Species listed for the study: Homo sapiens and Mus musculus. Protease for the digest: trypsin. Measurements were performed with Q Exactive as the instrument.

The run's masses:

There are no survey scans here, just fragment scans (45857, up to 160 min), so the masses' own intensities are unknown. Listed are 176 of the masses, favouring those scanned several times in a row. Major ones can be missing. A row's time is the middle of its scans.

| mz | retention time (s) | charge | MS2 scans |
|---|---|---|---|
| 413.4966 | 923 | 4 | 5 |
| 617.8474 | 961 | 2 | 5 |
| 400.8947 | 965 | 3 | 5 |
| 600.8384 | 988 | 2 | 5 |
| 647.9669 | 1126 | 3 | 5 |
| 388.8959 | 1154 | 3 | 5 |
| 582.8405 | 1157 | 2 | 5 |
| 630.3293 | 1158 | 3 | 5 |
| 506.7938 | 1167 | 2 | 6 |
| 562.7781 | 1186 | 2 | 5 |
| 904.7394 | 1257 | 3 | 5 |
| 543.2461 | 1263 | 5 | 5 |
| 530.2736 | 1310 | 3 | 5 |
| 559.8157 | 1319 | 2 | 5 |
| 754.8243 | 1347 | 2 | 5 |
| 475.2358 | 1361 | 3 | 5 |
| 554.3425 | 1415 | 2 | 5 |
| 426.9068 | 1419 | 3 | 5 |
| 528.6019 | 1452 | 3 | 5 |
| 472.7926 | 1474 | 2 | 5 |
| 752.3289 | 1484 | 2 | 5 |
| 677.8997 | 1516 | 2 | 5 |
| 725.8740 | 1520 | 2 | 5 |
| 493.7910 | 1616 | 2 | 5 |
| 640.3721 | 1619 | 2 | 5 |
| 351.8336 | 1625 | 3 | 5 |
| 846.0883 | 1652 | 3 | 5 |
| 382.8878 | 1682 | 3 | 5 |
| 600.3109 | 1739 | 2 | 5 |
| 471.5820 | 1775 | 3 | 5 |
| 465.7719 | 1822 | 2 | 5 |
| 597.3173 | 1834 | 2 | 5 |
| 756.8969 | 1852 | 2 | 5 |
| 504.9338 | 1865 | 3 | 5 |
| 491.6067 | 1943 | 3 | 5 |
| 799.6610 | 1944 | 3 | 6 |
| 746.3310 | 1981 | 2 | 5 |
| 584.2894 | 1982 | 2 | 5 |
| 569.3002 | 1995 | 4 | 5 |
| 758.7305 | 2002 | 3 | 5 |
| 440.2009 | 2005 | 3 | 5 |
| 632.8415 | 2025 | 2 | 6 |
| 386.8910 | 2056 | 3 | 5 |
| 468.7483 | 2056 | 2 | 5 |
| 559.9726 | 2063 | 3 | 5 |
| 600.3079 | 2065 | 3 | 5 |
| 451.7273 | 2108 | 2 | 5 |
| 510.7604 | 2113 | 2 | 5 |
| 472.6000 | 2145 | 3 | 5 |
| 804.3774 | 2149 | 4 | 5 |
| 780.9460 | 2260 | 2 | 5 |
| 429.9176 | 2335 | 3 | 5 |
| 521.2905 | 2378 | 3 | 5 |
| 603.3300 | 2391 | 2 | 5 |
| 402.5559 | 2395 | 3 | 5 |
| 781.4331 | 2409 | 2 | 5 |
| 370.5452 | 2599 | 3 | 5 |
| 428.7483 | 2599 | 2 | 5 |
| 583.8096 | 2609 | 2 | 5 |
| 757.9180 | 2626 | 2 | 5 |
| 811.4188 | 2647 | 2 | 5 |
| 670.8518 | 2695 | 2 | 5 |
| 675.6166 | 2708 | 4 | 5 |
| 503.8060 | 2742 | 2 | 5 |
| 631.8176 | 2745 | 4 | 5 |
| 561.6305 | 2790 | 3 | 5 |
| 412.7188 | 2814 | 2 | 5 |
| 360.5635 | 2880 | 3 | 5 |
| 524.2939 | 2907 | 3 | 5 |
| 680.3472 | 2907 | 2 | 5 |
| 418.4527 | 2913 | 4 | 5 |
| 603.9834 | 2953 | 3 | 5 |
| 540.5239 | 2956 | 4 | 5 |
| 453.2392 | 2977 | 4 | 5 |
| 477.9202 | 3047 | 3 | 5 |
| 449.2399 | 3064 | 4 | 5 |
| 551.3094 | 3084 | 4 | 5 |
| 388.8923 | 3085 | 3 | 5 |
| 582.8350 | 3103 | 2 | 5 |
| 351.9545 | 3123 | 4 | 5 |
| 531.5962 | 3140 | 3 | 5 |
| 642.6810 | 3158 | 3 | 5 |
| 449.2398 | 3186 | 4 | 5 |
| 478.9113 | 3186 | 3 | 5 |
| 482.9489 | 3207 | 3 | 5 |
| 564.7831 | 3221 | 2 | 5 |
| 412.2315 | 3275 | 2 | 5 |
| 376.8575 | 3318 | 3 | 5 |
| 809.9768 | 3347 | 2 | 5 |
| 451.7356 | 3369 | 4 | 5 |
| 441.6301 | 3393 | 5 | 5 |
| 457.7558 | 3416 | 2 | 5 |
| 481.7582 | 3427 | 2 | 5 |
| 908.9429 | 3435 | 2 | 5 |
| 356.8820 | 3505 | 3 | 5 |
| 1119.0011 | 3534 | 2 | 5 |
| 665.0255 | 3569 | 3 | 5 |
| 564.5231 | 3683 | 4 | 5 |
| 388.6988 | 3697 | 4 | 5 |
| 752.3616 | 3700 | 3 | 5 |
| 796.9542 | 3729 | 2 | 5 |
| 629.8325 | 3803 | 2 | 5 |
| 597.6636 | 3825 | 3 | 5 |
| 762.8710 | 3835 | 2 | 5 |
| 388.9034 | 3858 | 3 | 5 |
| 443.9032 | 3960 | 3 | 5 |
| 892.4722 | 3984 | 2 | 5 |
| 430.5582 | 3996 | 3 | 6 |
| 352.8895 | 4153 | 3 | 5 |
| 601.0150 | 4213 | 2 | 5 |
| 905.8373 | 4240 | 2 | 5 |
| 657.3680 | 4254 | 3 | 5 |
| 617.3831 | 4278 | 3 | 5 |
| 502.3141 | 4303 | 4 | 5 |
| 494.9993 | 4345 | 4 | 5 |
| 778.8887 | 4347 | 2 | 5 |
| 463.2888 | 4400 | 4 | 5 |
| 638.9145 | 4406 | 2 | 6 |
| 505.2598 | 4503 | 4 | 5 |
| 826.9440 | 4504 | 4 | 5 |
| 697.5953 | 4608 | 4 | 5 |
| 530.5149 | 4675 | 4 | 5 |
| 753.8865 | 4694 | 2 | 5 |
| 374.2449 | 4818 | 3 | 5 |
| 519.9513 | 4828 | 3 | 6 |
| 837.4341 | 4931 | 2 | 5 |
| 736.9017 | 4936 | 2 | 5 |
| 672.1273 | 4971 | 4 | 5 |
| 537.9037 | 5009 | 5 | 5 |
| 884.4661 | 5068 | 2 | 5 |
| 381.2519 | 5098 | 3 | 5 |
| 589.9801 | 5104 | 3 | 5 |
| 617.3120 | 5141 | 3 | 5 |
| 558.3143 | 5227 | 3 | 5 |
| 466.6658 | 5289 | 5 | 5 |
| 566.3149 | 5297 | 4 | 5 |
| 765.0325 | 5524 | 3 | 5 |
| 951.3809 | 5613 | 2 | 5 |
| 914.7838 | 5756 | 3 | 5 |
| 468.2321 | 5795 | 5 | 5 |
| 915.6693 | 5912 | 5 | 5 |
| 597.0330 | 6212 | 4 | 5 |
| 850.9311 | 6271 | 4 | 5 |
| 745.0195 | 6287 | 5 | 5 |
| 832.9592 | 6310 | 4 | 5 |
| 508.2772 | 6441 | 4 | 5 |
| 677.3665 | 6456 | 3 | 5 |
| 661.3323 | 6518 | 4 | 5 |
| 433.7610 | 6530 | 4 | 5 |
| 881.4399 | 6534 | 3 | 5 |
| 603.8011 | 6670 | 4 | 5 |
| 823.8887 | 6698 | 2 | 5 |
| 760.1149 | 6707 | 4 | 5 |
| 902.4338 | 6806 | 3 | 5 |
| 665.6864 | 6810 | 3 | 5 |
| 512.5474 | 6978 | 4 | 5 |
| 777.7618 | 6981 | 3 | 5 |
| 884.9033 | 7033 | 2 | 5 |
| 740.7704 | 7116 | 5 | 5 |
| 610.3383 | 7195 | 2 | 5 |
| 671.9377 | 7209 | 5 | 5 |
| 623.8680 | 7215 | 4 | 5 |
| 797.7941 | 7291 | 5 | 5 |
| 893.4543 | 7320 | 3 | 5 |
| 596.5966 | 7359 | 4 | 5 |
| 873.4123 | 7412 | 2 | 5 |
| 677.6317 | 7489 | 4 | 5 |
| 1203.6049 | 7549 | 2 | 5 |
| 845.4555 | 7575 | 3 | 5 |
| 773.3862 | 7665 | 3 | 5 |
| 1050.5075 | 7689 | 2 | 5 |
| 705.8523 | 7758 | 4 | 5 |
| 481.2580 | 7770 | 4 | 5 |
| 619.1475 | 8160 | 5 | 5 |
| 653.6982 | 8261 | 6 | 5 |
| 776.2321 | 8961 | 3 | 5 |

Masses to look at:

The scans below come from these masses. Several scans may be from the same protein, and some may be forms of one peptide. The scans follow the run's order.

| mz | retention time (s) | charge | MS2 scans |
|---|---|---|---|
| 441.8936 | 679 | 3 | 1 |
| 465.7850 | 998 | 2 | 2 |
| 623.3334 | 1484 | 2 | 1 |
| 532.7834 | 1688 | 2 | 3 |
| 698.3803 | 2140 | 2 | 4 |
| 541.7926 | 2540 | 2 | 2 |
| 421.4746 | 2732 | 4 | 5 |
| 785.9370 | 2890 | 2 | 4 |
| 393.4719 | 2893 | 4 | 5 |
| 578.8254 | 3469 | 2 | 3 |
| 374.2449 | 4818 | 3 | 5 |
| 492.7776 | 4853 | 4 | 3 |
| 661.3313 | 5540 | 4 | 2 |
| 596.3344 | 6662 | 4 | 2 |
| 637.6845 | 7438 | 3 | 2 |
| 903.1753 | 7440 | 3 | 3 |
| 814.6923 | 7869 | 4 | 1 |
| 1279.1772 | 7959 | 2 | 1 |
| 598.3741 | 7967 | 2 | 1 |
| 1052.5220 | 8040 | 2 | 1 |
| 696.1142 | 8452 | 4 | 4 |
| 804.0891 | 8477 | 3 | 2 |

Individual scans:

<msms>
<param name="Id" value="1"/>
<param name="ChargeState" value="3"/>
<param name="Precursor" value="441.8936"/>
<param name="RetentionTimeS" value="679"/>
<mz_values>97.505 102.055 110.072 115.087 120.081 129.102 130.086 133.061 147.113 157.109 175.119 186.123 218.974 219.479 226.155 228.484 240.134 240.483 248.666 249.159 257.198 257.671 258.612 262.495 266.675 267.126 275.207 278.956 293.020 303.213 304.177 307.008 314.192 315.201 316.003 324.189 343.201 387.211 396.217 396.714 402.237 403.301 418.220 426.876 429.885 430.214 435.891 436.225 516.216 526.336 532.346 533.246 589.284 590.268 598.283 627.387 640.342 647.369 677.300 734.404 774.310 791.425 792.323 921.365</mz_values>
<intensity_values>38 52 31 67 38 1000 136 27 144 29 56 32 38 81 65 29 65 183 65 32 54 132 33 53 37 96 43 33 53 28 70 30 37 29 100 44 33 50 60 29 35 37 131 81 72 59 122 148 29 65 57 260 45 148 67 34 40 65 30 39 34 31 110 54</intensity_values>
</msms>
Match: RFNDGSDEKKK
Estimated probability: 0.99
Source protein: ATP synthase F(1) complex subunit alpha, mitochondrial (ATP5F1A, P25705)
Assignments: {"147.11": "y1", "275.21": "y2", "403.30": "y3", "532.35": "y4", "266.68": "y4(2+)", "647.37": "y5", "324.19": "y5(2+)", "734.40": "y6", "791.43": "y7", "396.22": "y7(2+)", "304.18": "b2", "418.22": "b3", "533.25": "b4", "267.13": "b4(2+)", "590.27": "b5", "677.30": "b6", "792.32": "b7", "921.37": "b8", "589.28": "b10(2+)", "129.10": "y1-H2O", "130.09": "y1-NH3", "257.20": "y2-H2O", "257.67": "y4-H2O(2+)", "387.21": "y7-H2O(2+)", "516.22": "b4-NH3", "258.61": "b4-NH3(2+)", "774.31": "b7-H2O", "435.89": "parent-H2O(3+)", "102.06": "immonium E", "120.08": "immonium F", "436.23": "parent-H2O(3+) iso1"}

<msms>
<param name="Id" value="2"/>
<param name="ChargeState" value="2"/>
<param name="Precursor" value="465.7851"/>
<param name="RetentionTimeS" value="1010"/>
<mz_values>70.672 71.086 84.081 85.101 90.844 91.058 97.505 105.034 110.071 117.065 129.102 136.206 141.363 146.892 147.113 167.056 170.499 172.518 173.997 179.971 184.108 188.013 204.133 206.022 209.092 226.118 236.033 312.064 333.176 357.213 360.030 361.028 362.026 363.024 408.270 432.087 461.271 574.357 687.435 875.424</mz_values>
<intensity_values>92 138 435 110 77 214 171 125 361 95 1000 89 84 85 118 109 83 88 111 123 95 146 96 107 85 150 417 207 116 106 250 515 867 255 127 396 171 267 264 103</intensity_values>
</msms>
Match: DKLIKEGK
Estimated probability: 0.99
Source protein: NADH dehydrogenase [ubiquinone] iron-sulfur protein 5 (NDUFS5, O43920)
Assignments: {"147.11": "y1", "204.13": "y2", "333.18": "y3", "461.27": "y4", "574.36": "y5", "687.44": "y6", "408.27": "y7(2+)", "357.21": "b3", "129.10": "y1-H2O", "226.12": "b2-H2O", "84.08": "immonium K-NH3"}

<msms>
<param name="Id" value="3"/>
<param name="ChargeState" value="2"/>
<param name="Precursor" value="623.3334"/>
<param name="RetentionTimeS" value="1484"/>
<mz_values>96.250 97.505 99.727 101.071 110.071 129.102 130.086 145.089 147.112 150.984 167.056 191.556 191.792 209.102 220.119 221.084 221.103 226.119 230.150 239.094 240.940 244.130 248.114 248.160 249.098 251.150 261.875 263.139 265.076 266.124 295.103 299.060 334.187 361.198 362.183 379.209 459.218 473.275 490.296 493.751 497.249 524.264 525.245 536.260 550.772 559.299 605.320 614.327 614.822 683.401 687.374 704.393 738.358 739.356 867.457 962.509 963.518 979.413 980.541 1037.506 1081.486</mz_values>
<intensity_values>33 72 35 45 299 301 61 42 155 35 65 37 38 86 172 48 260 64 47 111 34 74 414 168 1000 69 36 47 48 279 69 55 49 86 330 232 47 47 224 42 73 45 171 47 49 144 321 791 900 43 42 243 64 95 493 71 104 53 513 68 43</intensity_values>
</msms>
Match: QHLYVDKNTK
Estimated probability: 0.99
Source protein: Succinate--CoA ligase [ADP/GDP-forming] subunit alpha, mitochondrial (SUCLG1, P53597)
Assignments: {"147.11": "y1", "248.16": "y2", "490.30": "y4", "605.32": "y5", "704.39": "y6", "867.46": "y7", "980.54": "y8", "559.30": "y9(2+)", "266.12": "b2", "379.21": "b3", "129.10": "y1-H2O", "130.09": "y1-NH3", "230.15": "y2-H2O", "473.28": "y4-NH3", "963.52": "y8-NH3", "248.11": "b2-H2O", "249.10": "b2-NH3", "361.20": "b3-H2O", "362.18": "b3-NH3", "524.26": "b4-H2O", "525.25": "b4-NH3", "738.36": "b6-H2O", "101.07": "a1", "614.33": "parent-H2O(2+)", "614.82": "parent-NH3(2+)", "244.13": "DK internal", "251.15": "HL internal", "263.14": "YV internal", "459.22": "DKNT internal", "110.07": "immonium H"}

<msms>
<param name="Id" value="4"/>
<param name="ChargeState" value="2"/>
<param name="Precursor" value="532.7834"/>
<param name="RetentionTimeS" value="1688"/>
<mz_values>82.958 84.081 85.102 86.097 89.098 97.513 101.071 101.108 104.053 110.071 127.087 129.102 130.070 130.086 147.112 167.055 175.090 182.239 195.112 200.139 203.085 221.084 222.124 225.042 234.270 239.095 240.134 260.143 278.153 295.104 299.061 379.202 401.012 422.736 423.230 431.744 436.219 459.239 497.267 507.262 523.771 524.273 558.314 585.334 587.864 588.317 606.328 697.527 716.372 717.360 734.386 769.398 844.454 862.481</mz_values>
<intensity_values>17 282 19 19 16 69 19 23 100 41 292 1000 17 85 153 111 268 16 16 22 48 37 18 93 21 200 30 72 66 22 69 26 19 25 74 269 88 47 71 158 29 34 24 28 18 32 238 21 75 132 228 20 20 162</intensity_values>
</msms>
Match: AMKQVAGTMK
Estimated probability: 0.99
Source protein: ATP synthase F(1) complex subunit alpha, mitochondrial (ATP5F1A, P25705)
Assignments: {"147.11": "y1", "278.15": "y2", "379.20": "y3", "436.22": "y4", "507.26": "y5", "606.33": "y6", "734.39": "y7", "862.48": "y8", "431.74": "y8(2+)", "497.27": "y9(2+)", "203.09": "b2", "459.24": "b4", "558.31": "b5", "129.10": "y1-H2O", "130.09": "y1-NH3", "260.14": "y2-H2O", "588.32": "y6-H2O", "716.37": "y7-H2O", "717.36": "y7-NH3", "422.74": "y8-H2O(2+)", "423.23": "y8-NH3(2+)", "769.40": "b8-H2O", "175.09": "a2", "523.77": "parent-H2O(2+)", "524.27": "parent-NH3(2+)", "84.08": "immonium K-NH3", "101.07": "immonium Q", "101.11": "immonium K", "104.05": "immonium M"}

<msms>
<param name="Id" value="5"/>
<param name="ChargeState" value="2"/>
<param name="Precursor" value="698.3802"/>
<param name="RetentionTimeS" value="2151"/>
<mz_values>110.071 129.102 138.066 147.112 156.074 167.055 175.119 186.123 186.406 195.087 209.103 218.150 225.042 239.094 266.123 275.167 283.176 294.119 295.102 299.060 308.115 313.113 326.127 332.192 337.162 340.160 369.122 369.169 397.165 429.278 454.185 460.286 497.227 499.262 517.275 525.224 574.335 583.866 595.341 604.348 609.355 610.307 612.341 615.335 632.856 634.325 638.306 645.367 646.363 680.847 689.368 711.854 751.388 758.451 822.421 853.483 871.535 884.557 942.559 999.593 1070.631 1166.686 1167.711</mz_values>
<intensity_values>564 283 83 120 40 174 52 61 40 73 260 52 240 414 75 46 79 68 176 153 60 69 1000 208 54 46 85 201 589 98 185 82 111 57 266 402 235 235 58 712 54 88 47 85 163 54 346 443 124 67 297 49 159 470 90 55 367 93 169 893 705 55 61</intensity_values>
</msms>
Match: MGHAGAIIAGGKGGAK
Estimated probability: 0.99
Source protein: Succinate--CoA ligase [ADP/GDP-forming] subunit alpha, mitochondrial (SUCLG1, P53597)
Assignments: {"147.11": "y1", "218.15": "y2", "275.17": "y3", "332.19": "y4", "460.29": "y5", "574.34": "y7", "645.37": "y8", "758.45": "y9", "871.54": "y10", "942.56": "y11", "999.59": "y12", "1070.63": "y13", "604.35": "y14(2+)", "632.86": "y15(2+)", "326.13": "b3", "397.17": "b4", "454.19": "b5", "525.22": "b6", "638.31": "b7", "751.39": "b8", "822.42": "b9", "129.10": "y1-H2O", "308.12": "b3-H2O", "369.17": "a4", "497.23": "a6", "689.37": "parent-H2O(2+)", "186.12": "GK internal", "195.09": "GH internal", "209.10": "HA internal", "266.12": "GHA internal", "337.16": "HAGA internal", "110.07": "immonium H"}

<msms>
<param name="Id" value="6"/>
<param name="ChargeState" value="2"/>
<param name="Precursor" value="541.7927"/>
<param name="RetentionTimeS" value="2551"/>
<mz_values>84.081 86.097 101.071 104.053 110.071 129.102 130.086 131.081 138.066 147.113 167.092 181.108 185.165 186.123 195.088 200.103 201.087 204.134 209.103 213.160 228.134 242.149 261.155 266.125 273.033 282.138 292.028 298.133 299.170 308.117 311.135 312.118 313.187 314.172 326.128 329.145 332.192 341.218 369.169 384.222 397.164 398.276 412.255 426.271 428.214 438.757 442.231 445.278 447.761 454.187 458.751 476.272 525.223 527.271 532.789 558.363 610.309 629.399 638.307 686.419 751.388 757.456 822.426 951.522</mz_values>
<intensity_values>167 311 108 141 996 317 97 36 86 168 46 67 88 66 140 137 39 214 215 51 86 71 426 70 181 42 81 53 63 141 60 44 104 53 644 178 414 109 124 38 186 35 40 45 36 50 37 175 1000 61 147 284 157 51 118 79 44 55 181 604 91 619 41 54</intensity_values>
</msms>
Relative to scan 5, this peptide measures about 313.17 Da lighter. Shared peaks include scan 5's b3, b4, b5, b6, b7, b8, b9 and y1. Shifted by that mass: that scan's y7 to 261.16 (y3 here), y8 to 332.19 (y4 here), y9 to 445.28 (y5 here), y10 to 558.36 (y6 here), y11 to 629.40 (y7 here).
Match: MGHAGAIIAGGK
Estimated probability: 0.99
Source protein: Succinate--CoA ligase [ADP/GDP-forming] subunit alpha, mitochondrial (SUCLG1, P53597)
Assignments: {"147.11": "y1", "204.13": "y2", "261.16": "y3", "332.19": "y4", "445.28": "y5", "558.36": "y6", "629.40": "y7", "686.42": "y8", "757.46": "y9", "447.76": "y10(2+)", "476.27": "y11(2+)", "326.13": "b3", "397.16": "b4", "454.19": "b5", "525.22": "b6", "638.31": "b7", "751.39": "b8", "822.43": "b9", "129.10": "y1-H2O", "130.09": "y1-NH3", "186.12": "y2-H2O", "308.12": "b3-H2O", "298.13": "a3", "369.17": "a4", "610.31": "a7", "532.79": "parent-H2O(2+)", "167.09": "GH-CO internal", "181.11": "HA-CO internal", "195.09": "GH internal", "200.10": "AGA internal", "209.10": "HA internal", "242.15": "GAI internal", "266.13": "GHA internal", "299.17": "IAGG internal", "313.19": "AGAI internal", "84.08": "immonium K-NH3", "86.10": "immonium L/I", "104.05": "immonium M", "110.07": "immonium H"}

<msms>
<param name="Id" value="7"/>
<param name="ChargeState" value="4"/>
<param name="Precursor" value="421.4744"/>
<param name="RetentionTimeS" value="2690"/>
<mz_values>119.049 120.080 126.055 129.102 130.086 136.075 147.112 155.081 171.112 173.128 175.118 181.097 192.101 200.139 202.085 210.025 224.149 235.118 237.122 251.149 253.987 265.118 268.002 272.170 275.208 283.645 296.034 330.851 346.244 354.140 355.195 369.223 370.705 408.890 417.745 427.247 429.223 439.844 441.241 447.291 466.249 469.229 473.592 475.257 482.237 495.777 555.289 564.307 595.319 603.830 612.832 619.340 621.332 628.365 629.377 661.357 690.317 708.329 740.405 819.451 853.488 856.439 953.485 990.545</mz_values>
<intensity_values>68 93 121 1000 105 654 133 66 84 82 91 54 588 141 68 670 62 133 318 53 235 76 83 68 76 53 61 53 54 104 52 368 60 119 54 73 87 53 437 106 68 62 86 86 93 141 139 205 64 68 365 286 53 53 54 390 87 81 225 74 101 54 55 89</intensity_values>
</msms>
Match: YTPPPHHIGKGEPRP
Estimated probability: 0.99
Source protein: NADH dehydrogenase [ubiquinone] iron-sulfur protein 5 (NDUFS5, O43920)
Assignments: {"272.17": "y2", "369.22": "y3", "555.29": "y5", "740.41": "y7", "370.71": "y7(2+)", "853.49": "y8", "427.25": "y8(2+)", "990.55": "y9", "495.78": "y9(2+)", "330.85": "y9(3+)", "564.31": "y10(2+)", "612.83": "y11(2+)", "408.89": "y11(3+)", "661.36": "y12(2+)", "441.24": "y12(3+)", "473.59": "y13(3+)", "265.12": "b2", "603.83": "y11-H2O(2+)", "237.12": "a2", "171.11": "IG internal", "235.12": "PH internal", "251.15": "HI internal", "429.22": "PPPH internal", "469.23": "PPHH internal", "136.08": "immonium Y"}
Looks chimeric with: IKSEHPGLSIGDTAKK/4 at m/z 420.99, with y1 147.11, y2 275.21, y3 346.24, y4 447.29, b5 595.32, y6 619.34, y8 819.45

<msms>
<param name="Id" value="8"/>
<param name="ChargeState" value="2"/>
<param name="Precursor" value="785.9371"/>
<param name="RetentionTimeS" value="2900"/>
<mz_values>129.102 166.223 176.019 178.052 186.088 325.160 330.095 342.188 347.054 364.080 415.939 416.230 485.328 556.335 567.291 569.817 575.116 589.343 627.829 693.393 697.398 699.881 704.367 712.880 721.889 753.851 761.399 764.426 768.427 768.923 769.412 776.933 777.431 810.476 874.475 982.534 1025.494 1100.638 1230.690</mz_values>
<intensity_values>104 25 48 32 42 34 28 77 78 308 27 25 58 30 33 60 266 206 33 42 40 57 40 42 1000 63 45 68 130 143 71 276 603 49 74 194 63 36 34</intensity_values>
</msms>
Match: GQRELIIGDRQTGK
Estimated probability: 0.99
Source protein: ATP synthase F(1) complex subunit alpha, mitochondrial (ATP5F1A, P25705)
Assignments: {"589.34": "y5", "704.37": "y6", "761.40": "y7", "874.48": "y8", "1100.64": "y10", "693.39": "y12(2+)", "186.09": "b2", "342.19": "b3", "697.40": "b6", "810.48": "b7", "982.53": "b9", "569.82": "b10(2+)", "712.88": "b13(2+)", "129.10": "y1-H2O", "325.16": "b3-NH3", "567.29": "b5-NH3", "776.93": "parent-H2O(2+)", "777.43": "parent-NH3(2+)"}

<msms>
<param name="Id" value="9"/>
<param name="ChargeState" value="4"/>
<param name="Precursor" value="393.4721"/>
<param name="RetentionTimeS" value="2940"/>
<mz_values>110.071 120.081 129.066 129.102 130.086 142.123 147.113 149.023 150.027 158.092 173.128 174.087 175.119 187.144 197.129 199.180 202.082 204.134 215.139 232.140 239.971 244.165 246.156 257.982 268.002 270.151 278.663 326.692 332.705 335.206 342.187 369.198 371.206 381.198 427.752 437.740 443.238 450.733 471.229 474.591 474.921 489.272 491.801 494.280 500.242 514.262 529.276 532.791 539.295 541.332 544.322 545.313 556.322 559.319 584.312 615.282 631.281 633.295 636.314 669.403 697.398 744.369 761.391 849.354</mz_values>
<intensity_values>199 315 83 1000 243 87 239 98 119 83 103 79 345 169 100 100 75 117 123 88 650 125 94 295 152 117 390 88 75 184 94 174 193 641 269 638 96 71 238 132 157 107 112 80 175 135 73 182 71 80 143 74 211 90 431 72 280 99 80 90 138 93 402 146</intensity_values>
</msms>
Same neutral mass as scan 8, at another charge. Shared peaks include scan 8's b3, b6 and y7.
Match: GQRELIIGDRQTGK
Estimated probability: 0.99
Source protein: ATP synthase F(1) complex subunit alpha, mitochondrial (ATP5F1A, P25705)
Assignments: {"147.11": "y1", "204.13": "y2", "761.39": "y7", "381.20": "y7(2+)", "437.74": "y8(2+)", "494.28": "y9(2+)", "342.19": "b3", "471.23": "b4", "584.31": "b5", "697.40": "b6", "129.10": "y1-H2O", "130.09": "y1-NH3", "744.37": "y7-NH3", "158.09": "a2", "443.24": "a4", "556.32": "a5", "669.40": "a6"}

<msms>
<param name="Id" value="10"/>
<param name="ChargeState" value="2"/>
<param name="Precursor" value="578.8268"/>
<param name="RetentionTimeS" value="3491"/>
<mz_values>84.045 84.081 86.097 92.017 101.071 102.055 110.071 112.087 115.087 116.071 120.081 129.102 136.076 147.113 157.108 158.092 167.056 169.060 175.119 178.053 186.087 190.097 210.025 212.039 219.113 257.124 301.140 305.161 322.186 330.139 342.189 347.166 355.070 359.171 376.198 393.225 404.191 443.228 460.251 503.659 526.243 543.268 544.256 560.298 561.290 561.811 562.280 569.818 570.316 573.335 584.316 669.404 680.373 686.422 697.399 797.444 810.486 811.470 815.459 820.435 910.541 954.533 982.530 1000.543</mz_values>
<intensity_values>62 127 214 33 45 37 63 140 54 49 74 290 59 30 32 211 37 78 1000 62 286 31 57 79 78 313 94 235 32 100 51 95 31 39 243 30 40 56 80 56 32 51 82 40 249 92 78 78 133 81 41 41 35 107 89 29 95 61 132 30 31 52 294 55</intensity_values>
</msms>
Relative to scan 9, the neutral mass is about 414.22 Da lighter. Recurring here: that scan's b3, b5 and b6. Moved by the same mass: scan 9's y7 to 347.17 (y3 here).
Match: GQRELIIGDR
Estimated probability: 0.99
Source protein: ATP synthase F(1) complex subunit alpha, mitochondrial (ATP5F1A, P25705)
Assignments: {"175.12": "y1", "347.17": "y3", "460.25": "y4", "573.34": "y5", "686.42": "y6", "815.46": "y7", "186.09": "b2", "342.19": "b3", "584.32": "b5", "697.40": "b6", "810.49": "b7", "982.53": "b9", "157.11": "y1-H2O", "330.14": "y3-NH3", "443.23": "y4-NH3", "797.44": "y7-H2O", "954.53": "y8-NH3", "169.06": "b2-NH3", "680.37": "b6-NH3", "158.09": "a2", "669.40": "a6", "569.82": "parent-H2O(2+)", "570.32": "parent-NH3(2+)", "84.05": "immonium E-H2O", "86.10": "immonium L/I", "101.07": "immonium Q", "102.06": "immonium E", "112.09": "immonium R-NH3"}

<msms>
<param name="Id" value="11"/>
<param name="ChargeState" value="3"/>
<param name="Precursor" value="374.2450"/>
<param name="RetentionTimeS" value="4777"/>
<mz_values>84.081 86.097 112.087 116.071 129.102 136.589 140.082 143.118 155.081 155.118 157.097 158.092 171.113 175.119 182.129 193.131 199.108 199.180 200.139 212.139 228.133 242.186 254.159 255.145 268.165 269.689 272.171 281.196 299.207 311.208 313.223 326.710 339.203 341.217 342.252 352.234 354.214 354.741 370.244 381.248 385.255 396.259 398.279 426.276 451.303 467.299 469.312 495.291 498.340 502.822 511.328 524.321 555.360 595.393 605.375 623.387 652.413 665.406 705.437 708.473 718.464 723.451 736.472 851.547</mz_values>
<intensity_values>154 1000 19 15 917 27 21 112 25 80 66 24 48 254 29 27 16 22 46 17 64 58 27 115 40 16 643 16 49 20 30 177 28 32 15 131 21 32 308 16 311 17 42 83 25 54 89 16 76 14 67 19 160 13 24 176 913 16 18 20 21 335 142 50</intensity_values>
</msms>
Match: VGLKAPGIIPR
Estimated probability: 0.99
Source protein: ATP synthase F(1) complex subunit alpha, mitochondrial (ATP5F1A, P25705)
Assignments: {"175.12": "y1", "272.17": "y2", "136.59": "y2(2+)", "385.26": "y3", "193.13": "y3(2+)", "498.34": "y4", "555.36": "y5", "652.41": "y6", "326.71": "y6(2+)", "723.45": "y7", "851.55": "y8", "426.28": "y8(2+)", "511.33": "y10(2+)", "157.10": "b2", "398.28": "b4", "469.31": "b5", "623.39": "b7", "736.47": "b8", "158.09": "y1-NH3", "254.16": "y2-H2O", "255.15": "y2-NH3", "381.25": "b4-NH3", "451.30": "b5-H2O", "605.38": "b7-H2O", "718.46": "b8-H2O", "129.10": "a2", "242.19": "a3", "595.39": "a7", "708.47": "a8", "143.12": "GL-CO internal", "155.08": "PG internal", "171.11": "GL internal", "200.14": "KA internal", "268.17": "PGI internal", "299.21": "GLK internal", "313.22": "LKA internal", "339.20": "APGI internal", "354.21": "KAPG internal", "370.24": "GLKA internal", "84.08": "immonium K-NH3", "86.10": "immonium L/I", "112.09": "immonium R-NH3"}

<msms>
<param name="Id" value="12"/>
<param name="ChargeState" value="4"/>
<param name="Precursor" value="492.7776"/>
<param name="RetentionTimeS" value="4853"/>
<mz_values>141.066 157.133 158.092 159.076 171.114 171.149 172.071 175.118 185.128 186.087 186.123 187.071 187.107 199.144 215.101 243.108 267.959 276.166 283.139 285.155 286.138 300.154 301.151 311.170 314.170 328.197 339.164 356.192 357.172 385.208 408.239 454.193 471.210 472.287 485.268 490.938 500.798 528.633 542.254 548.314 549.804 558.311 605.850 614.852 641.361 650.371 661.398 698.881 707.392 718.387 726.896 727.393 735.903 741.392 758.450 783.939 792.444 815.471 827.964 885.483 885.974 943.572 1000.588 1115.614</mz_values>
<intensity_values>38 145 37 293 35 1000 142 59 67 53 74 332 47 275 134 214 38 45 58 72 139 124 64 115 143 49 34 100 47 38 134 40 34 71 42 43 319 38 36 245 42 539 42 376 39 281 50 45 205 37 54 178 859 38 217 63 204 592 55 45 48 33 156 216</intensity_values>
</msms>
Match: VVDALGNAIDGKGPIGSKTR
Estimated probability: 0.99
Source protein: ATP synthase F(1) complex subunit alpha, mitochondrial (ATP5F1A, P25705)
Assignments: {"175.12": "y1", "276.17": "y2", "548.31": "y5", "661.40": "y6", "758.45": "y7", "815.47": "y8", "408.24": "y8(2+)", "943.57": "y9", "472.29": "y9(2+)", "1000.59": "y10", "500.80": "y10(2+)", "1115.61": "y11", "558.31": "y11(2+)", "614.85": "y12(2+)", "650.37": "y13(2+)", "707.39": "y14(2+)", "735.90": "y15(2+)", "490.94": "y15(3+)", "792.44": "y16(2+)", "528.63": "y16(3+)", "827.96": "y17(2+)", "885.48": "y18(2+)", "199.14": "b2", "314.17": "b3", "385.21": "b4", "158.09": "y1-NH3", "605.85": "y12-H2O(2+)", "641.36": "y13-H2O(2+)", "698.88": "y14-NH3(2+)", "726.90": "y15-H2O(2+)", "727.39": "y15-NH3(2+)", "783.94": "y16-NH3(2+)", "171.15": "a2", "157.13": "AL-CO internal", "159.08": "DA-CO internal", "171.11": "LG internal", "172.07": "GN internal", "185.13": "AL internal", "186.09": "NA internal", "186.12": "GK internal", "187.07": "DA internal", "187.11": "VD-CO internal", "215.10": "VD internal", "243.11": "GNA internal", "285.16": "LGN internal", "286.14": "VDA internal", "300.15": "DAL internal", "301.15": "DGK internal", "356.19": "ALGN internal"}

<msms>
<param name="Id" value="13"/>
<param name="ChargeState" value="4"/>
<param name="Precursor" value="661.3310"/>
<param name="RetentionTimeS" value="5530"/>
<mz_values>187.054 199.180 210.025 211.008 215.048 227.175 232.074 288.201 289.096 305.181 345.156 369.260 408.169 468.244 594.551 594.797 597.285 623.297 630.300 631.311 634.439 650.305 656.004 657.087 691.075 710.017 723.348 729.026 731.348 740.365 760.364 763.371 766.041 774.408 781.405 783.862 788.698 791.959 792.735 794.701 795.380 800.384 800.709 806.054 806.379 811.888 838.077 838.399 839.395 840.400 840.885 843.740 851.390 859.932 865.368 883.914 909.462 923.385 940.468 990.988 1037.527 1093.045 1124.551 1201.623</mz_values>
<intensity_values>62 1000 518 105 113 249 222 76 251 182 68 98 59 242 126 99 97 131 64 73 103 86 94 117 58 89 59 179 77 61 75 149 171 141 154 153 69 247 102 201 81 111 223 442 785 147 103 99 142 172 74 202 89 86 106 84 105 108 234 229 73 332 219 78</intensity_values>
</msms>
Match: IICQGFTGKQGTFHSQQALEYGTK
Estimated probability: 0.99
Source protein: Succinate--CoA ligase [ADP/GDP-forming] subunit alpha, mitochondrial (SUCLG1, P53597)
Assignments: {"305.18": "y3", "468.24": "y4", "597.29": "y5", "781.41": "y7", "909.46": "y8", "1037.53": "y9", "1124.55": "y10", "631.31": "y11(2+)", "940.47": "y17(2+)", "990.99": "y18(2+)", "710.02": "y19(3+)", "1093.05": "y20(2+)", "729.03": "y20(3+)", "806.05": "y22(3+)", "843.74": "y23(3+)", "227.18": "b2", "763.37": "b7", "839.40": "y15-NH3(2+)", "199.18": "a2", "232.07": "CQ internal", "289.10": "CQG internal", "345.16": "ICQ internal"}

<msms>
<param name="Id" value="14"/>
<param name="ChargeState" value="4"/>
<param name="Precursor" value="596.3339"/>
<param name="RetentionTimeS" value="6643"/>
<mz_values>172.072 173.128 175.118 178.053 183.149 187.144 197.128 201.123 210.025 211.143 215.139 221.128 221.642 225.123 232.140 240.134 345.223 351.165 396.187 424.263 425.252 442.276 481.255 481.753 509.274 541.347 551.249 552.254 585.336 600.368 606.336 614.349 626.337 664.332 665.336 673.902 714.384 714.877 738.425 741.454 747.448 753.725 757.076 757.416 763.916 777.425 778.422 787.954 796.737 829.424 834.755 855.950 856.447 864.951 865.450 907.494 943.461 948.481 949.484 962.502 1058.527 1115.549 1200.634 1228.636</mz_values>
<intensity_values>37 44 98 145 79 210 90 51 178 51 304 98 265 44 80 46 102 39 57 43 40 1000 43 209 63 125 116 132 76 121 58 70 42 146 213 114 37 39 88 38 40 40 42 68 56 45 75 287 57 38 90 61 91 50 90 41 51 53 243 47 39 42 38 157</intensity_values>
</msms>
Match: ISVREPM(+15.99)QTGIKAVDSLVPIGR
Estimated probability: 0.99
Source protein: ATP synthase F(1) complex subunit alpha, mitochondrial (ATP5F1A, P25705)
Assignments: {"175.12": "y1", "232.14": "y2", "345.22": "y3", "442.28": "y4", "221.64": "y4(2+)", "541.35": "y5", "741.45": "y7", "757.08": "y21(3+)", "201.12": "b2", "585.34": "b5", "829.42": "b7", "1058.53": "b9", "1115.55": "b10", "1228.64": "b11", "714.38": "b13(2+)", "763.92": "b14(2+)", "864.95": "b16(2+)", "424.26": "y4-H2O", "425.25": "y4-NH3", "855.95": "b16-H2O(2+)", "856.45": "b16-NH3(2+)", "962.50": "b18-NH3(2+)", "173.13": "a2", "1200.63": "a11", "757.42": "y21(3+) iso1", "865.45": "b16(2+) iso1"}

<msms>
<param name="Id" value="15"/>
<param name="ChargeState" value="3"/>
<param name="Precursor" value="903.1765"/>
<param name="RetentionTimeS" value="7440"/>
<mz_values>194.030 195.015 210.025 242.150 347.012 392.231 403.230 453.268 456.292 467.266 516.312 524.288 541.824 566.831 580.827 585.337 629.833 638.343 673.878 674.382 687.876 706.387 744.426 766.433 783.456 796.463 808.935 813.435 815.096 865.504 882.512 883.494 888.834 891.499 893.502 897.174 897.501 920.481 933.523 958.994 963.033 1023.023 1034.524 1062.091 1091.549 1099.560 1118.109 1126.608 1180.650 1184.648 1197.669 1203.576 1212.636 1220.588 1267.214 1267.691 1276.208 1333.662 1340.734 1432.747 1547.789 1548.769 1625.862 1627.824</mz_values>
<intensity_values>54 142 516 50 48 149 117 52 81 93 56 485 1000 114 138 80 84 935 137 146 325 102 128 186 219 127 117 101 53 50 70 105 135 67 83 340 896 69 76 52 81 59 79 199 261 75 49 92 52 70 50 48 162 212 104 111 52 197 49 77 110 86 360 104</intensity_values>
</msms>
Match: ISVREPMQTGIKAVDSLVPIGRGQR
Estimated probability: 0.99
Source protein: ATP synthase F(1) complex subunit alpha, mitochondrial (ATP5F1A, P25705)
Assignments: {"783.46": "y7", "392.23": "y7(2+)", "882.51": "y8", "541.82": "y10(2+)", "1197.67": "y11", "1062.09": "y20(2+)", "1126.61": "y21(2+)", "456.29": "b4", "585.34": "b5", "813.44": "b7", "1099.56": "b10", "1212.64": "b11", "1340.73": "b12", "706.39": "b13(2+)", "1625.86": "b15", "963.03": "b18(2+)", "1267.21": "b24(2+)", "766.43": "y7-NH3", "865.50": "y8-NH3", "1180.65": "y11-NH3", "796.46": "y15-NH3(2+)", "1118.11": "y21-NH3(2+)", "1184.65": "a11", "897.17": "parent-H2O(3+)", "897.50": "parent-NH3(3+)"}

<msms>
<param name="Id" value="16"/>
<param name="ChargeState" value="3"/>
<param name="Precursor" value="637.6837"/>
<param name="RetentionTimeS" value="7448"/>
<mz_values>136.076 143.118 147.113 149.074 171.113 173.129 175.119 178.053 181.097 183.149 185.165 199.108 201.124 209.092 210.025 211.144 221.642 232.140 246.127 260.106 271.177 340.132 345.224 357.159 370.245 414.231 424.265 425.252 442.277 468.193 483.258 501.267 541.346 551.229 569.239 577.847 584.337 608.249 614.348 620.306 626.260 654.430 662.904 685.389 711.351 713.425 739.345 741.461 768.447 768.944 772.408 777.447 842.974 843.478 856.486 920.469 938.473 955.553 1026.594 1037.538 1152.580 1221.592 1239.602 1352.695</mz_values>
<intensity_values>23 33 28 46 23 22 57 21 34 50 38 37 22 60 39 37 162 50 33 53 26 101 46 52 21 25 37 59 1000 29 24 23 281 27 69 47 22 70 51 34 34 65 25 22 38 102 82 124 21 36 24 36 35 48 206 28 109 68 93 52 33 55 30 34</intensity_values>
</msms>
Match: EPMQTGIKAVDSLVPIGR
Estimated probability: 0.50
Other possibilities: EPMQTGLKAVDSLVPIGR (confidence 0.50)
The I/L forms fit the peaks equally well.
Source protein: ATP synthase F(1) complex subunit alpha, mitochondrial (ATP5F1A, P25705)
Assignments (top candidate): {"175.12": "y1", "232.14": "y2", "345.22": "y3", "442.28": "y4", "221.64": "y4(2+)", "541.35": "y5", "271.18": "y5(2+)", "654.43": "y6", "741.46": "y7", "856.49": "y8", "955.55": "y9", "1026.59": "y10", "577.85": "y11(2+)", "662.90": "y13(2+)", "713.43": "y14(2+)", "777.45": "y15(2+)", "842.97": "y16(2+)", "424.27": "y4-H2O", "425.25": "y4-NH3", "768.45": "y15-H2O(2+)", "768.94": "y15-NH3(2+)", "209.09": "b2-H2O", "340.13": "b3-H2O", "468.19": "b4-H2O", "569.24": "b5-H2O", "626.26": "b6-H2O", "739.35": "b7-H2O", "938.47": "b9-H2O", "1037.54": "b10-H2O", "1152.58": "b11-H2O", "1239.60": "b12-H2O", "620.31": "b12-H2O(2+)", "1352.70": "b13-H2O", "199.11": "a2", "143.12": "GI-CO internal", "171.11": "GI internal", "173.13": "SL-CO internal", "183.15": "PI-CO internal", "201.12": "SL internal", "211.14": "PI internal", "260.11": "MQ internal", "357.16": "PMQ internal", "370.25": "GIKA internal", "843.48": "y16(2+) iso1"}

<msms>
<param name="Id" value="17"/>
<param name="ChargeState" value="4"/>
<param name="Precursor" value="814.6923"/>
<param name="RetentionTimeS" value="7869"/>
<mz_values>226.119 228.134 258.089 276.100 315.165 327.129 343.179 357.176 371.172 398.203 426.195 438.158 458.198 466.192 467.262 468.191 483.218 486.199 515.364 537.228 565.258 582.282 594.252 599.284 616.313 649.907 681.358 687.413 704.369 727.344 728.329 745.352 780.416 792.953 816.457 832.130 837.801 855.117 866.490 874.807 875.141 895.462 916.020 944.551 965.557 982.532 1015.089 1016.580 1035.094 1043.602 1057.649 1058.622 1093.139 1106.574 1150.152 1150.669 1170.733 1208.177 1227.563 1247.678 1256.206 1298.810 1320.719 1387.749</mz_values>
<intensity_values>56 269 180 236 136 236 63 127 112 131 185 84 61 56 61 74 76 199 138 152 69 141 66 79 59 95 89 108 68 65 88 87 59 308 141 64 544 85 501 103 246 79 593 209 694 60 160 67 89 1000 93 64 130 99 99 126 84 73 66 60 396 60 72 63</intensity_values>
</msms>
Match: GMSLNLEPDNVGVVVFGNDKLIKEGDIVKR
Estimated probability: 0.99
Source protein: ATP synthase F(1) complex subunit alpha, mitochondrial (ATP5F1A, P25705)
Assignments: {"515.36": "y4", "687.41": "y6", "816.46": "y7", "944.55": "y8", "1298.81": "y11", "649.91": "y11(2+)", "792.95": "y14(2+)", "866.49": "y15(2+)", "916.02": "y16(2+)", "965.56": "y17(2+)", "1015.09": "y18(2+)", "1043.60": "y19(2+)", "1093.14": "y20(2+)", "1150.15": "y21(2+)", "1256.21": "y23(2+)", "837.80": "y23(3+)", "1320.72": "y24(2+)", "276.10": "b3", "616.31": "b6", "745.35": "b7", "1227.56": "b12", "1035.09": "y19-NH3(2+)", "1247.68": "y23-NH3(2+)", "258.09": "b3-H2O", "371.17": "b4-H2O", "486.20": "b5-NH3", "599.28": "b6-NH3", "727.34": "b7-H2O", "728.33": "b7-NH3", "228.13": "LN internal", "315.17": "SLN internal", "327.13": "PDN internal", "357.18": "NLE internal", "426.20": "PDNV internal", "483.22": "PDNVG internal", "582.28": "PDNVGV internal"}

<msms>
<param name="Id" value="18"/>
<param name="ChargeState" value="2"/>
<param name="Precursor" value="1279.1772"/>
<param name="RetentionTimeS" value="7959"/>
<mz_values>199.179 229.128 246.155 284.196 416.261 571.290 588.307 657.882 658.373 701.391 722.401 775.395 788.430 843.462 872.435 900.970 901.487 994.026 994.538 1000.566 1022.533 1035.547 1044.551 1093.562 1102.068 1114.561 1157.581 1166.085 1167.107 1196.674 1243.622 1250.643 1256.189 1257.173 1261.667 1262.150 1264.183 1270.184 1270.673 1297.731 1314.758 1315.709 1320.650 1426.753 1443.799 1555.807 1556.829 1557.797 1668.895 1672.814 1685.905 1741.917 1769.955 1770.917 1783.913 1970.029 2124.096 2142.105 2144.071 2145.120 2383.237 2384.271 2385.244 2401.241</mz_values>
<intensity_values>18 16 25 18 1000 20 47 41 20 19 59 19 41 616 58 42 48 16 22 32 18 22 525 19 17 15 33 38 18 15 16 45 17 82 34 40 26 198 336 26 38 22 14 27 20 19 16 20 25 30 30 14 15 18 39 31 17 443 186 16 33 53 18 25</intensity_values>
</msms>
Match: ILGADTSVDLEETGRVLSIGDGIAR
Estimated probability: 0.99
Source protein: ATP synthase F(1) complex subunit alpha, mitochondrial (ATP5F1A, P25705)
Assignments: {"246.16": "y2", "416.26": "y4", "588.31": "y6", "701.39": "y7", "788.43": "y8", "1000.57": "y10", "1314.76": "y13", "657.88": "y13(2+)", "1443.80": "y14", "722.40": "y14(2+)", "1685.91": "y16", "843.46": "y16(2+)", "900.97": "y17(2+)", "994.03": "y19(2+)", "1044.55": "y20(2+)", "1102.07": "y21(2+)", "1166.09": "y23(2+)", "284.20": "b3", "872.44": "b9", "1114.56": "b11", "1243.62": "b12", "1557.80": "b15", "1769.96": "b17", "1970.03": "b19", "2142.11": "b21", "2383.24": "b24", "229.13": "y2-NH3", "571.29": "y6-NH3", "1196.67": "y12-NH3", "1297.73": "y13-NH3", "1426.75": "y14-NH3", "1555.81": "y15-NH3", "1668.90": "y16-NH3", "1783.91": "y17-NH3", "1035.55": "y20-H2O(2+)", "1093.56": "y21-NH3(2+)", "1157.58": "y23-NH3(2+)", "2124.10": "b21-H2O", "199.18": "a2", "1270.18": "parent-H2O(2+)", "1270.67": "parent-NH3(2+)"}

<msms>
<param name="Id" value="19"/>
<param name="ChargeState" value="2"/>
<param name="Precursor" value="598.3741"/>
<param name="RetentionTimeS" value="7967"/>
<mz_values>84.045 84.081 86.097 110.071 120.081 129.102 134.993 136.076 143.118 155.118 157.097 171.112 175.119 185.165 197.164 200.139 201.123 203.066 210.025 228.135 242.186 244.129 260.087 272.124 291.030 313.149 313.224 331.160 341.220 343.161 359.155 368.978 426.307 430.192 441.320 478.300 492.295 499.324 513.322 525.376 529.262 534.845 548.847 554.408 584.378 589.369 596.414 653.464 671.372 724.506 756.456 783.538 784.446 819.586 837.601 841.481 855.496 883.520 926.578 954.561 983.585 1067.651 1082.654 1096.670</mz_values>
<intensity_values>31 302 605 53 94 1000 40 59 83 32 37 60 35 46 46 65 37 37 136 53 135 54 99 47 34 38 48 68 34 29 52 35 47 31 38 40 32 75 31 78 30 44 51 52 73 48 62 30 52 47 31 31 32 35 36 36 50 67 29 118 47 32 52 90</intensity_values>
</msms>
Match: KLIAQKPDLK(+42.01)
Estimated probability: 0.50
Other possibilities: something else (confidence 0.50)
Source protein: N6-Methyl-AMP deaminase (MAPDA, Q6DHV7), if the peptide is right
Assignments: {"841.48": "y7", "954.56": "y8", "1067.65": "y9", "242.19": "b2", "426.31": "b4", "171.11": "y1-H2O", "589.37": "parent-H2O(2+)", "84.05": "immonium Q-NH3", "84.08": "immonium K-NH3", "86.10": "immonium L/I", "143.12": "immonium K(ac)"}

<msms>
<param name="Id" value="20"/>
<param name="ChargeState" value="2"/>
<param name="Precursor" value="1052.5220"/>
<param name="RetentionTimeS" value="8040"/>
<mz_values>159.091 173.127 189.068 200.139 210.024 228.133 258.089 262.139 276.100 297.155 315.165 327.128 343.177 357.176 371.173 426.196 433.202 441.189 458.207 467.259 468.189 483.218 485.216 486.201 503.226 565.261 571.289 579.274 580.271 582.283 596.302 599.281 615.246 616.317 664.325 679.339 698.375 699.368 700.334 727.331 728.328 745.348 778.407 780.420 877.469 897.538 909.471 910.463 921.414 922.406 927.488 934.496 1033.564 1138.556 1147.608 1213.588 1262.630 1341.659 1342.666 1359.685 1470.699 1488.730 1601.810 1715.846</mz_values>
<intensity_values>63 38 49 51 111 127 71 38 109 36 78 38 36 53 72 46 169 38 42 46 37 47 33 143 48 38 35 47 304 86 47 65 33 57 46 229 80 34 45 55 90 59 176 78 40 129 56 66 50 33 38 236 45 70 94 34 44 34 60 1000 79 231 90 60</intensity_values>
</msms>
Match: GMSLNLEPDNVGVVVFGNDK
Estimated probability: 0.99
Source protein: ATP synthase F(1) complex subunit alpha, mitochondrial (ATP5F1A, P25705)
Assignments: {"262.14": "y2", "433.20": "y4", "580.27": "y5", "679.34": "y6", "778.41": "y7", "877.47": "y8", "934.50": "y9", "1033.56": "y10", "1147.61": "y11", "1262.63": "y12", "1359.69": "y13", "1488.73": "y14", "1601.81": "y15", "1715.85": "y16", "189.07": "b2", "276.10": "b3", "503.23": "b5", "745.35": "b7", "1342.67": "y13-NH3", "258.09": "b3-H2O", "371.17": "b4-H2O", "485.22": "b5-H2O", "486.20": "b5-NH3", "599.28": "b6-NH3", "728.33": "b7-NH3", "200.14": "LN-CO internal", "228.13": "LN internal", "297.16": "SLN-H2O internal", "315.17": "SLN internal", "327.13": "PDN internal", "357.18": "NLE internal", "426.20": "PDNV internal", "483.22": "PDNVG internal", "582.28": "PDNVGV internal"}

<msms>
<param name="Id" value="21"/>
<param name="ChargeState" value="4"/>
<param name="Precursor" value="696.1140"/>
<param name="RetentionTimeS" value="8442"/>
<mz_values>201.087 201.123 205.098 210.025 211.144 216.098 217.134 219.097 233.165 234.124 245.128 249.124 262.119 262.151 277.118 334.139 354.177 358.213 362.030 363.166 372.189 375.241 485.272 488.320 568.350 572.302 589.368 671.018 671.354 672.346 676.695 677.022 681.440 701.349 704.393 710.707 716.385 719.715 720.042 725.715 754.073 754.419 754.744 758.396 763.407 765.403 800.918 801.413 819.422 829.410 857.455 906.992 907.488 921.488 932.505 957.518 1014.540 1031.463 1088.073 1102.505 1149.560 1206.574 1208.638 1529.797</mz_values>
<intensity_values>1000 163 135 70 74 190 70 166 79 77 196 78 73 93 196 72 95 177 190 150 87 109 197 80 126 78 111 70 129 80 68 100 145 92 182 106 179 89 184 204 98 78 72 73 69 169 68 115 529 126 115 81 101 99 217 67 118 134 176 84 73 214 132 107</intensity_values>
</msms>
Match: ADGKISEQSDAKLKEIVTNFLAGFEA
Estimated probability: 0.99
Source protein: ATP synthase F(1) complex subunit alpha, mitochondrial (ATP5F1A, P25705)
Assignments: {"219.10": "y2", "372.19": "b4", "485.27": "b5", "572.30": "b6", "701.35": "b7", "829.41": "b8", "1031.46": "b10", "1102.51": "b11", "672.35": "b13(2+)", "800.92": "b15(2+)", "857.46": "b16(2+)", "906.99": "b17(2+)", "957.52": "b18(2+)", "1014.54": "b19(2+)", "676.70": "b19(3+)", "1088.07": "b20(2+)", "725.72": "b20(3+)", "763.41": "b21(3+)", "1208.64": "b23(2+)", "201.09": "y2-H2O", "354.18": "b4-H2O", "216.10": "a3", "801.41": "a8", "334.14": "GFE internal", "363.17": "TNF internal", "907.49": "b17(2+) iso1"}

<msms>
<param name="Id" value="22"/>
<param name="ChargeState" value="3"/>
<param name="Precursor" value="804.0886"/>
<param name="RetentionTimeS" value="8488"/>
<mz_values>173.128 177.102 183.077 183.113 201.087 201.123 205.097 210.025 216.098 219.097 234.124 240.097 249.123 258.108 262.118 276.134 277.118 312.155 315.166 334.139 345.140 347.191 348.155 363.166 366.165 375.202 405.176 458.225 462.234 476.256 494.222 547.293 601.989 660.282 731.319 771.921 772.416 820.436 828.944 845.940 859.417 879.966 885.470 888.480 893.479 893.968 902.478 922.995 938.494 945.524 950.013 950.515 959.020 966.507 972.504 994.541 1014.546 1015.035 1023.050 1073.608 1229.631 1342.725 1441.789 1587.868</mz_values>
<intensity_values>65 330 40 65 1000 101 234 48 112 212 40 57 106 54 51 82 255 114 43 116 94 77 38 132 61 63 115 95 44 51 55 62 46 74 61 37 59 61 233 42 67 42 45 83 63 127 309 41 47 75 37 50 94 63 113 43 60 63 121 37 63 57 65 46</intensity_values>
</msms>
Relative to scan 21, the neutral mass is about 371.18 Da lighter. Recurring here: that scan's y2. Shifted by that mass, divided by the ion's charge: scan 21's b6 to 201.12 (b2 here), b8 to 458.23 (b4 here), b10 to 660.28 (b6 here), b11 to 731.32 (b7 here), b18(2+) to 771.92 (b14(2+) here).
Match: ISEQSDAKLKEIVTNFLAGFEA
Estimated probability: 0.99
Source protein: ATP synthase F(1) complex subunit alpha, mitochondrial (ATP5F1A, P25705)
Assignments: {"219.10": "y2", "366.17": "y3", "494.22": "y5", "201.12": "b2", "458.23": "b4", "660.28": "b6", "731.32": "b7", "859.42": "b8", "972.50": "b9", "1229.63": "b11", "1342.73": "b12", "1441.79": "b13", "771.92": "b14(2+)", "828.94": "b15(2+)", "902.48": "b16(2+)", "959.02": "b17(2+)", "994.54": "b18(2+)", "1023.05": "b19(2+)", "201.09": "y2-H2O", "348.16": "y3-H2O", "405.18": "y4-H2O", "183.11": "b2-H2O", "312.16": "b3-H2O", "820.44": "b15-NH3(2+)", "893.48": "b16-H2O(2+)", "893.97": "b16-NH3(2+)", "950.01": "b17-H2O(2+)", "950.52": "b17-NH3(2+)", "1014.55": "b19-NH3(2+)", "173.13": "a2", "177.10": "GF-CO internal", "205.10": "GF internal", "216.10": "QS internal", "234.12": "NF-CO internal", "240.10": "EQ-H2O internal", "249.12": "FE-CO internal", "258.11": "EQ internal", "262.12": "NF internal", "276.13": "AGF internal", "277.12": "FE internal", "315.17": "DAK internal", "334.14": "GFE internal", "345.14": "SEQ internal", "363.17": "TNF internal", "375.20": "NFL internal", "462.23": "VTNF internal", "772.42": "b14(2+) iso1"}

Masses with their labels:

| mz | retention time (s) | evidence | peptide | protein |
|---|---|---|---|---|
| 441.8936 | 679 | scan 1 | RFNDGSDEKKK | ATP5F1A |
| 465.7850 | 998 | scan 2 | DKLIKEGK | NDUFS5 |
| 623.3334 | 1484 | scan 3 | QHLYVDKNTK | SUCLG1 |
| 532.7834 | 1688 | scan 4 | AMKQVAGTMK | ATP5F1A |
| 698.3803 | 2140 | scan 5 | MGHAGAIIAGGKGGAK | SUCLG1 |
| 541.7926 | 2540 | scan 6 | MGHAGAIIAGGK | SUCLG1 |
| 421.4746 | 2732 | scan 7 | YTPPPHHIGKGEPRP | NDUFS5 |
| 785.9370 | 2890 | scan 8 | GQRELIIGDRQTGK | ATP5F1A |
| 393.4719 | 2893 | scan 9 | GQRELIIGDRQTGK | ATP5F1A |
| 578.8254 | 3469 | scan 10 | GQRELIIGDR | ATP5F1A |
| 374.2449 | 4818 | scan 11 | VGLKAPGIIPR | ATP5F1A |
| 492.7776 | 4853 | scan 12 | VVDALGNAIDGKGPIGSKTR | ATP5F1A |
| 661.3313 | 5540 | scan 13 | IICQGFTGKQGTFHSQQALEYGTK | SUCLG1 |
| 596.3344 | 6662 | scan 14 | ISVREPM(+15.99)QTGIKAVDSLVPIGR | ATP5F1A |
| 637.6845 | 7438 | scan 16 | EPMQTGIKAVDSLVPIGR (I or L uncertain) | ATP5F1A |
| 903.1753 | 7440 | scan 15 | ISVREPMQTGIKAVDSLVPIGRGQR | ATP5F1A |
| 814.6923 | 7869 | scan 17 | GMSLNLEPDNVGVVVFGNDKLIKEGDIVKR | ATP5F1A |
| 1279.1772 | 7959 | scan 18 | ILGADTSVDLEETGRVLSIGDGIAR | ATP5F1A |
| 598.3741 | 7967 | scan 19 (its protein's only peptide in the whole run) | KLIAQKPDLK(+42.01) (only a guess) | MAPDA, if the peptide is right (rests on one peptide) |
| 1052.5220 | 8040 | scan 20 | GMSLNLEPDNVGVVVFGNDK | ATP5F1A |
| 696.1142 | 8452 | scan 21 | ADGKISEQSDAKLKEIVTNFLAGFEA | ATP5F1A |
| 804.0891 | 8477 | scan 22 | ISEQSDAKLKEIVTNFLAGFEA | ATP5F1A |

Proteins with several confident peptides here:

- Scans 1, 4, 8, 9, 10, 11, 12, 14, 15, 16, 17, 18, 20, 21 and 22: 14 peptides of ATP synthase F(1) complex subunit alpha, mitochondrial (ATP5F1A, P25705). These scans cover residues 59-83, 104-133, 150-169, 172-218, 231-241, 425-434 and 528-553 of its 553 residues.
- Scans 2 and 7: 2 peptides of NADH dehydrogenase [ubiquinone] iron-sulfur protein 5 (NDUFS5, O43920). These scans cover residues 84-106 of its 106 residues.
- Scans 3, 5, 6 and 13: 4 peptides of Succinate--CoA ligase [ADP/GDP-forming] subunit alpha, mitochondrial (SUCLG1, P53597). These scans cover residues 48-81 and 297-312 of its 346 residues.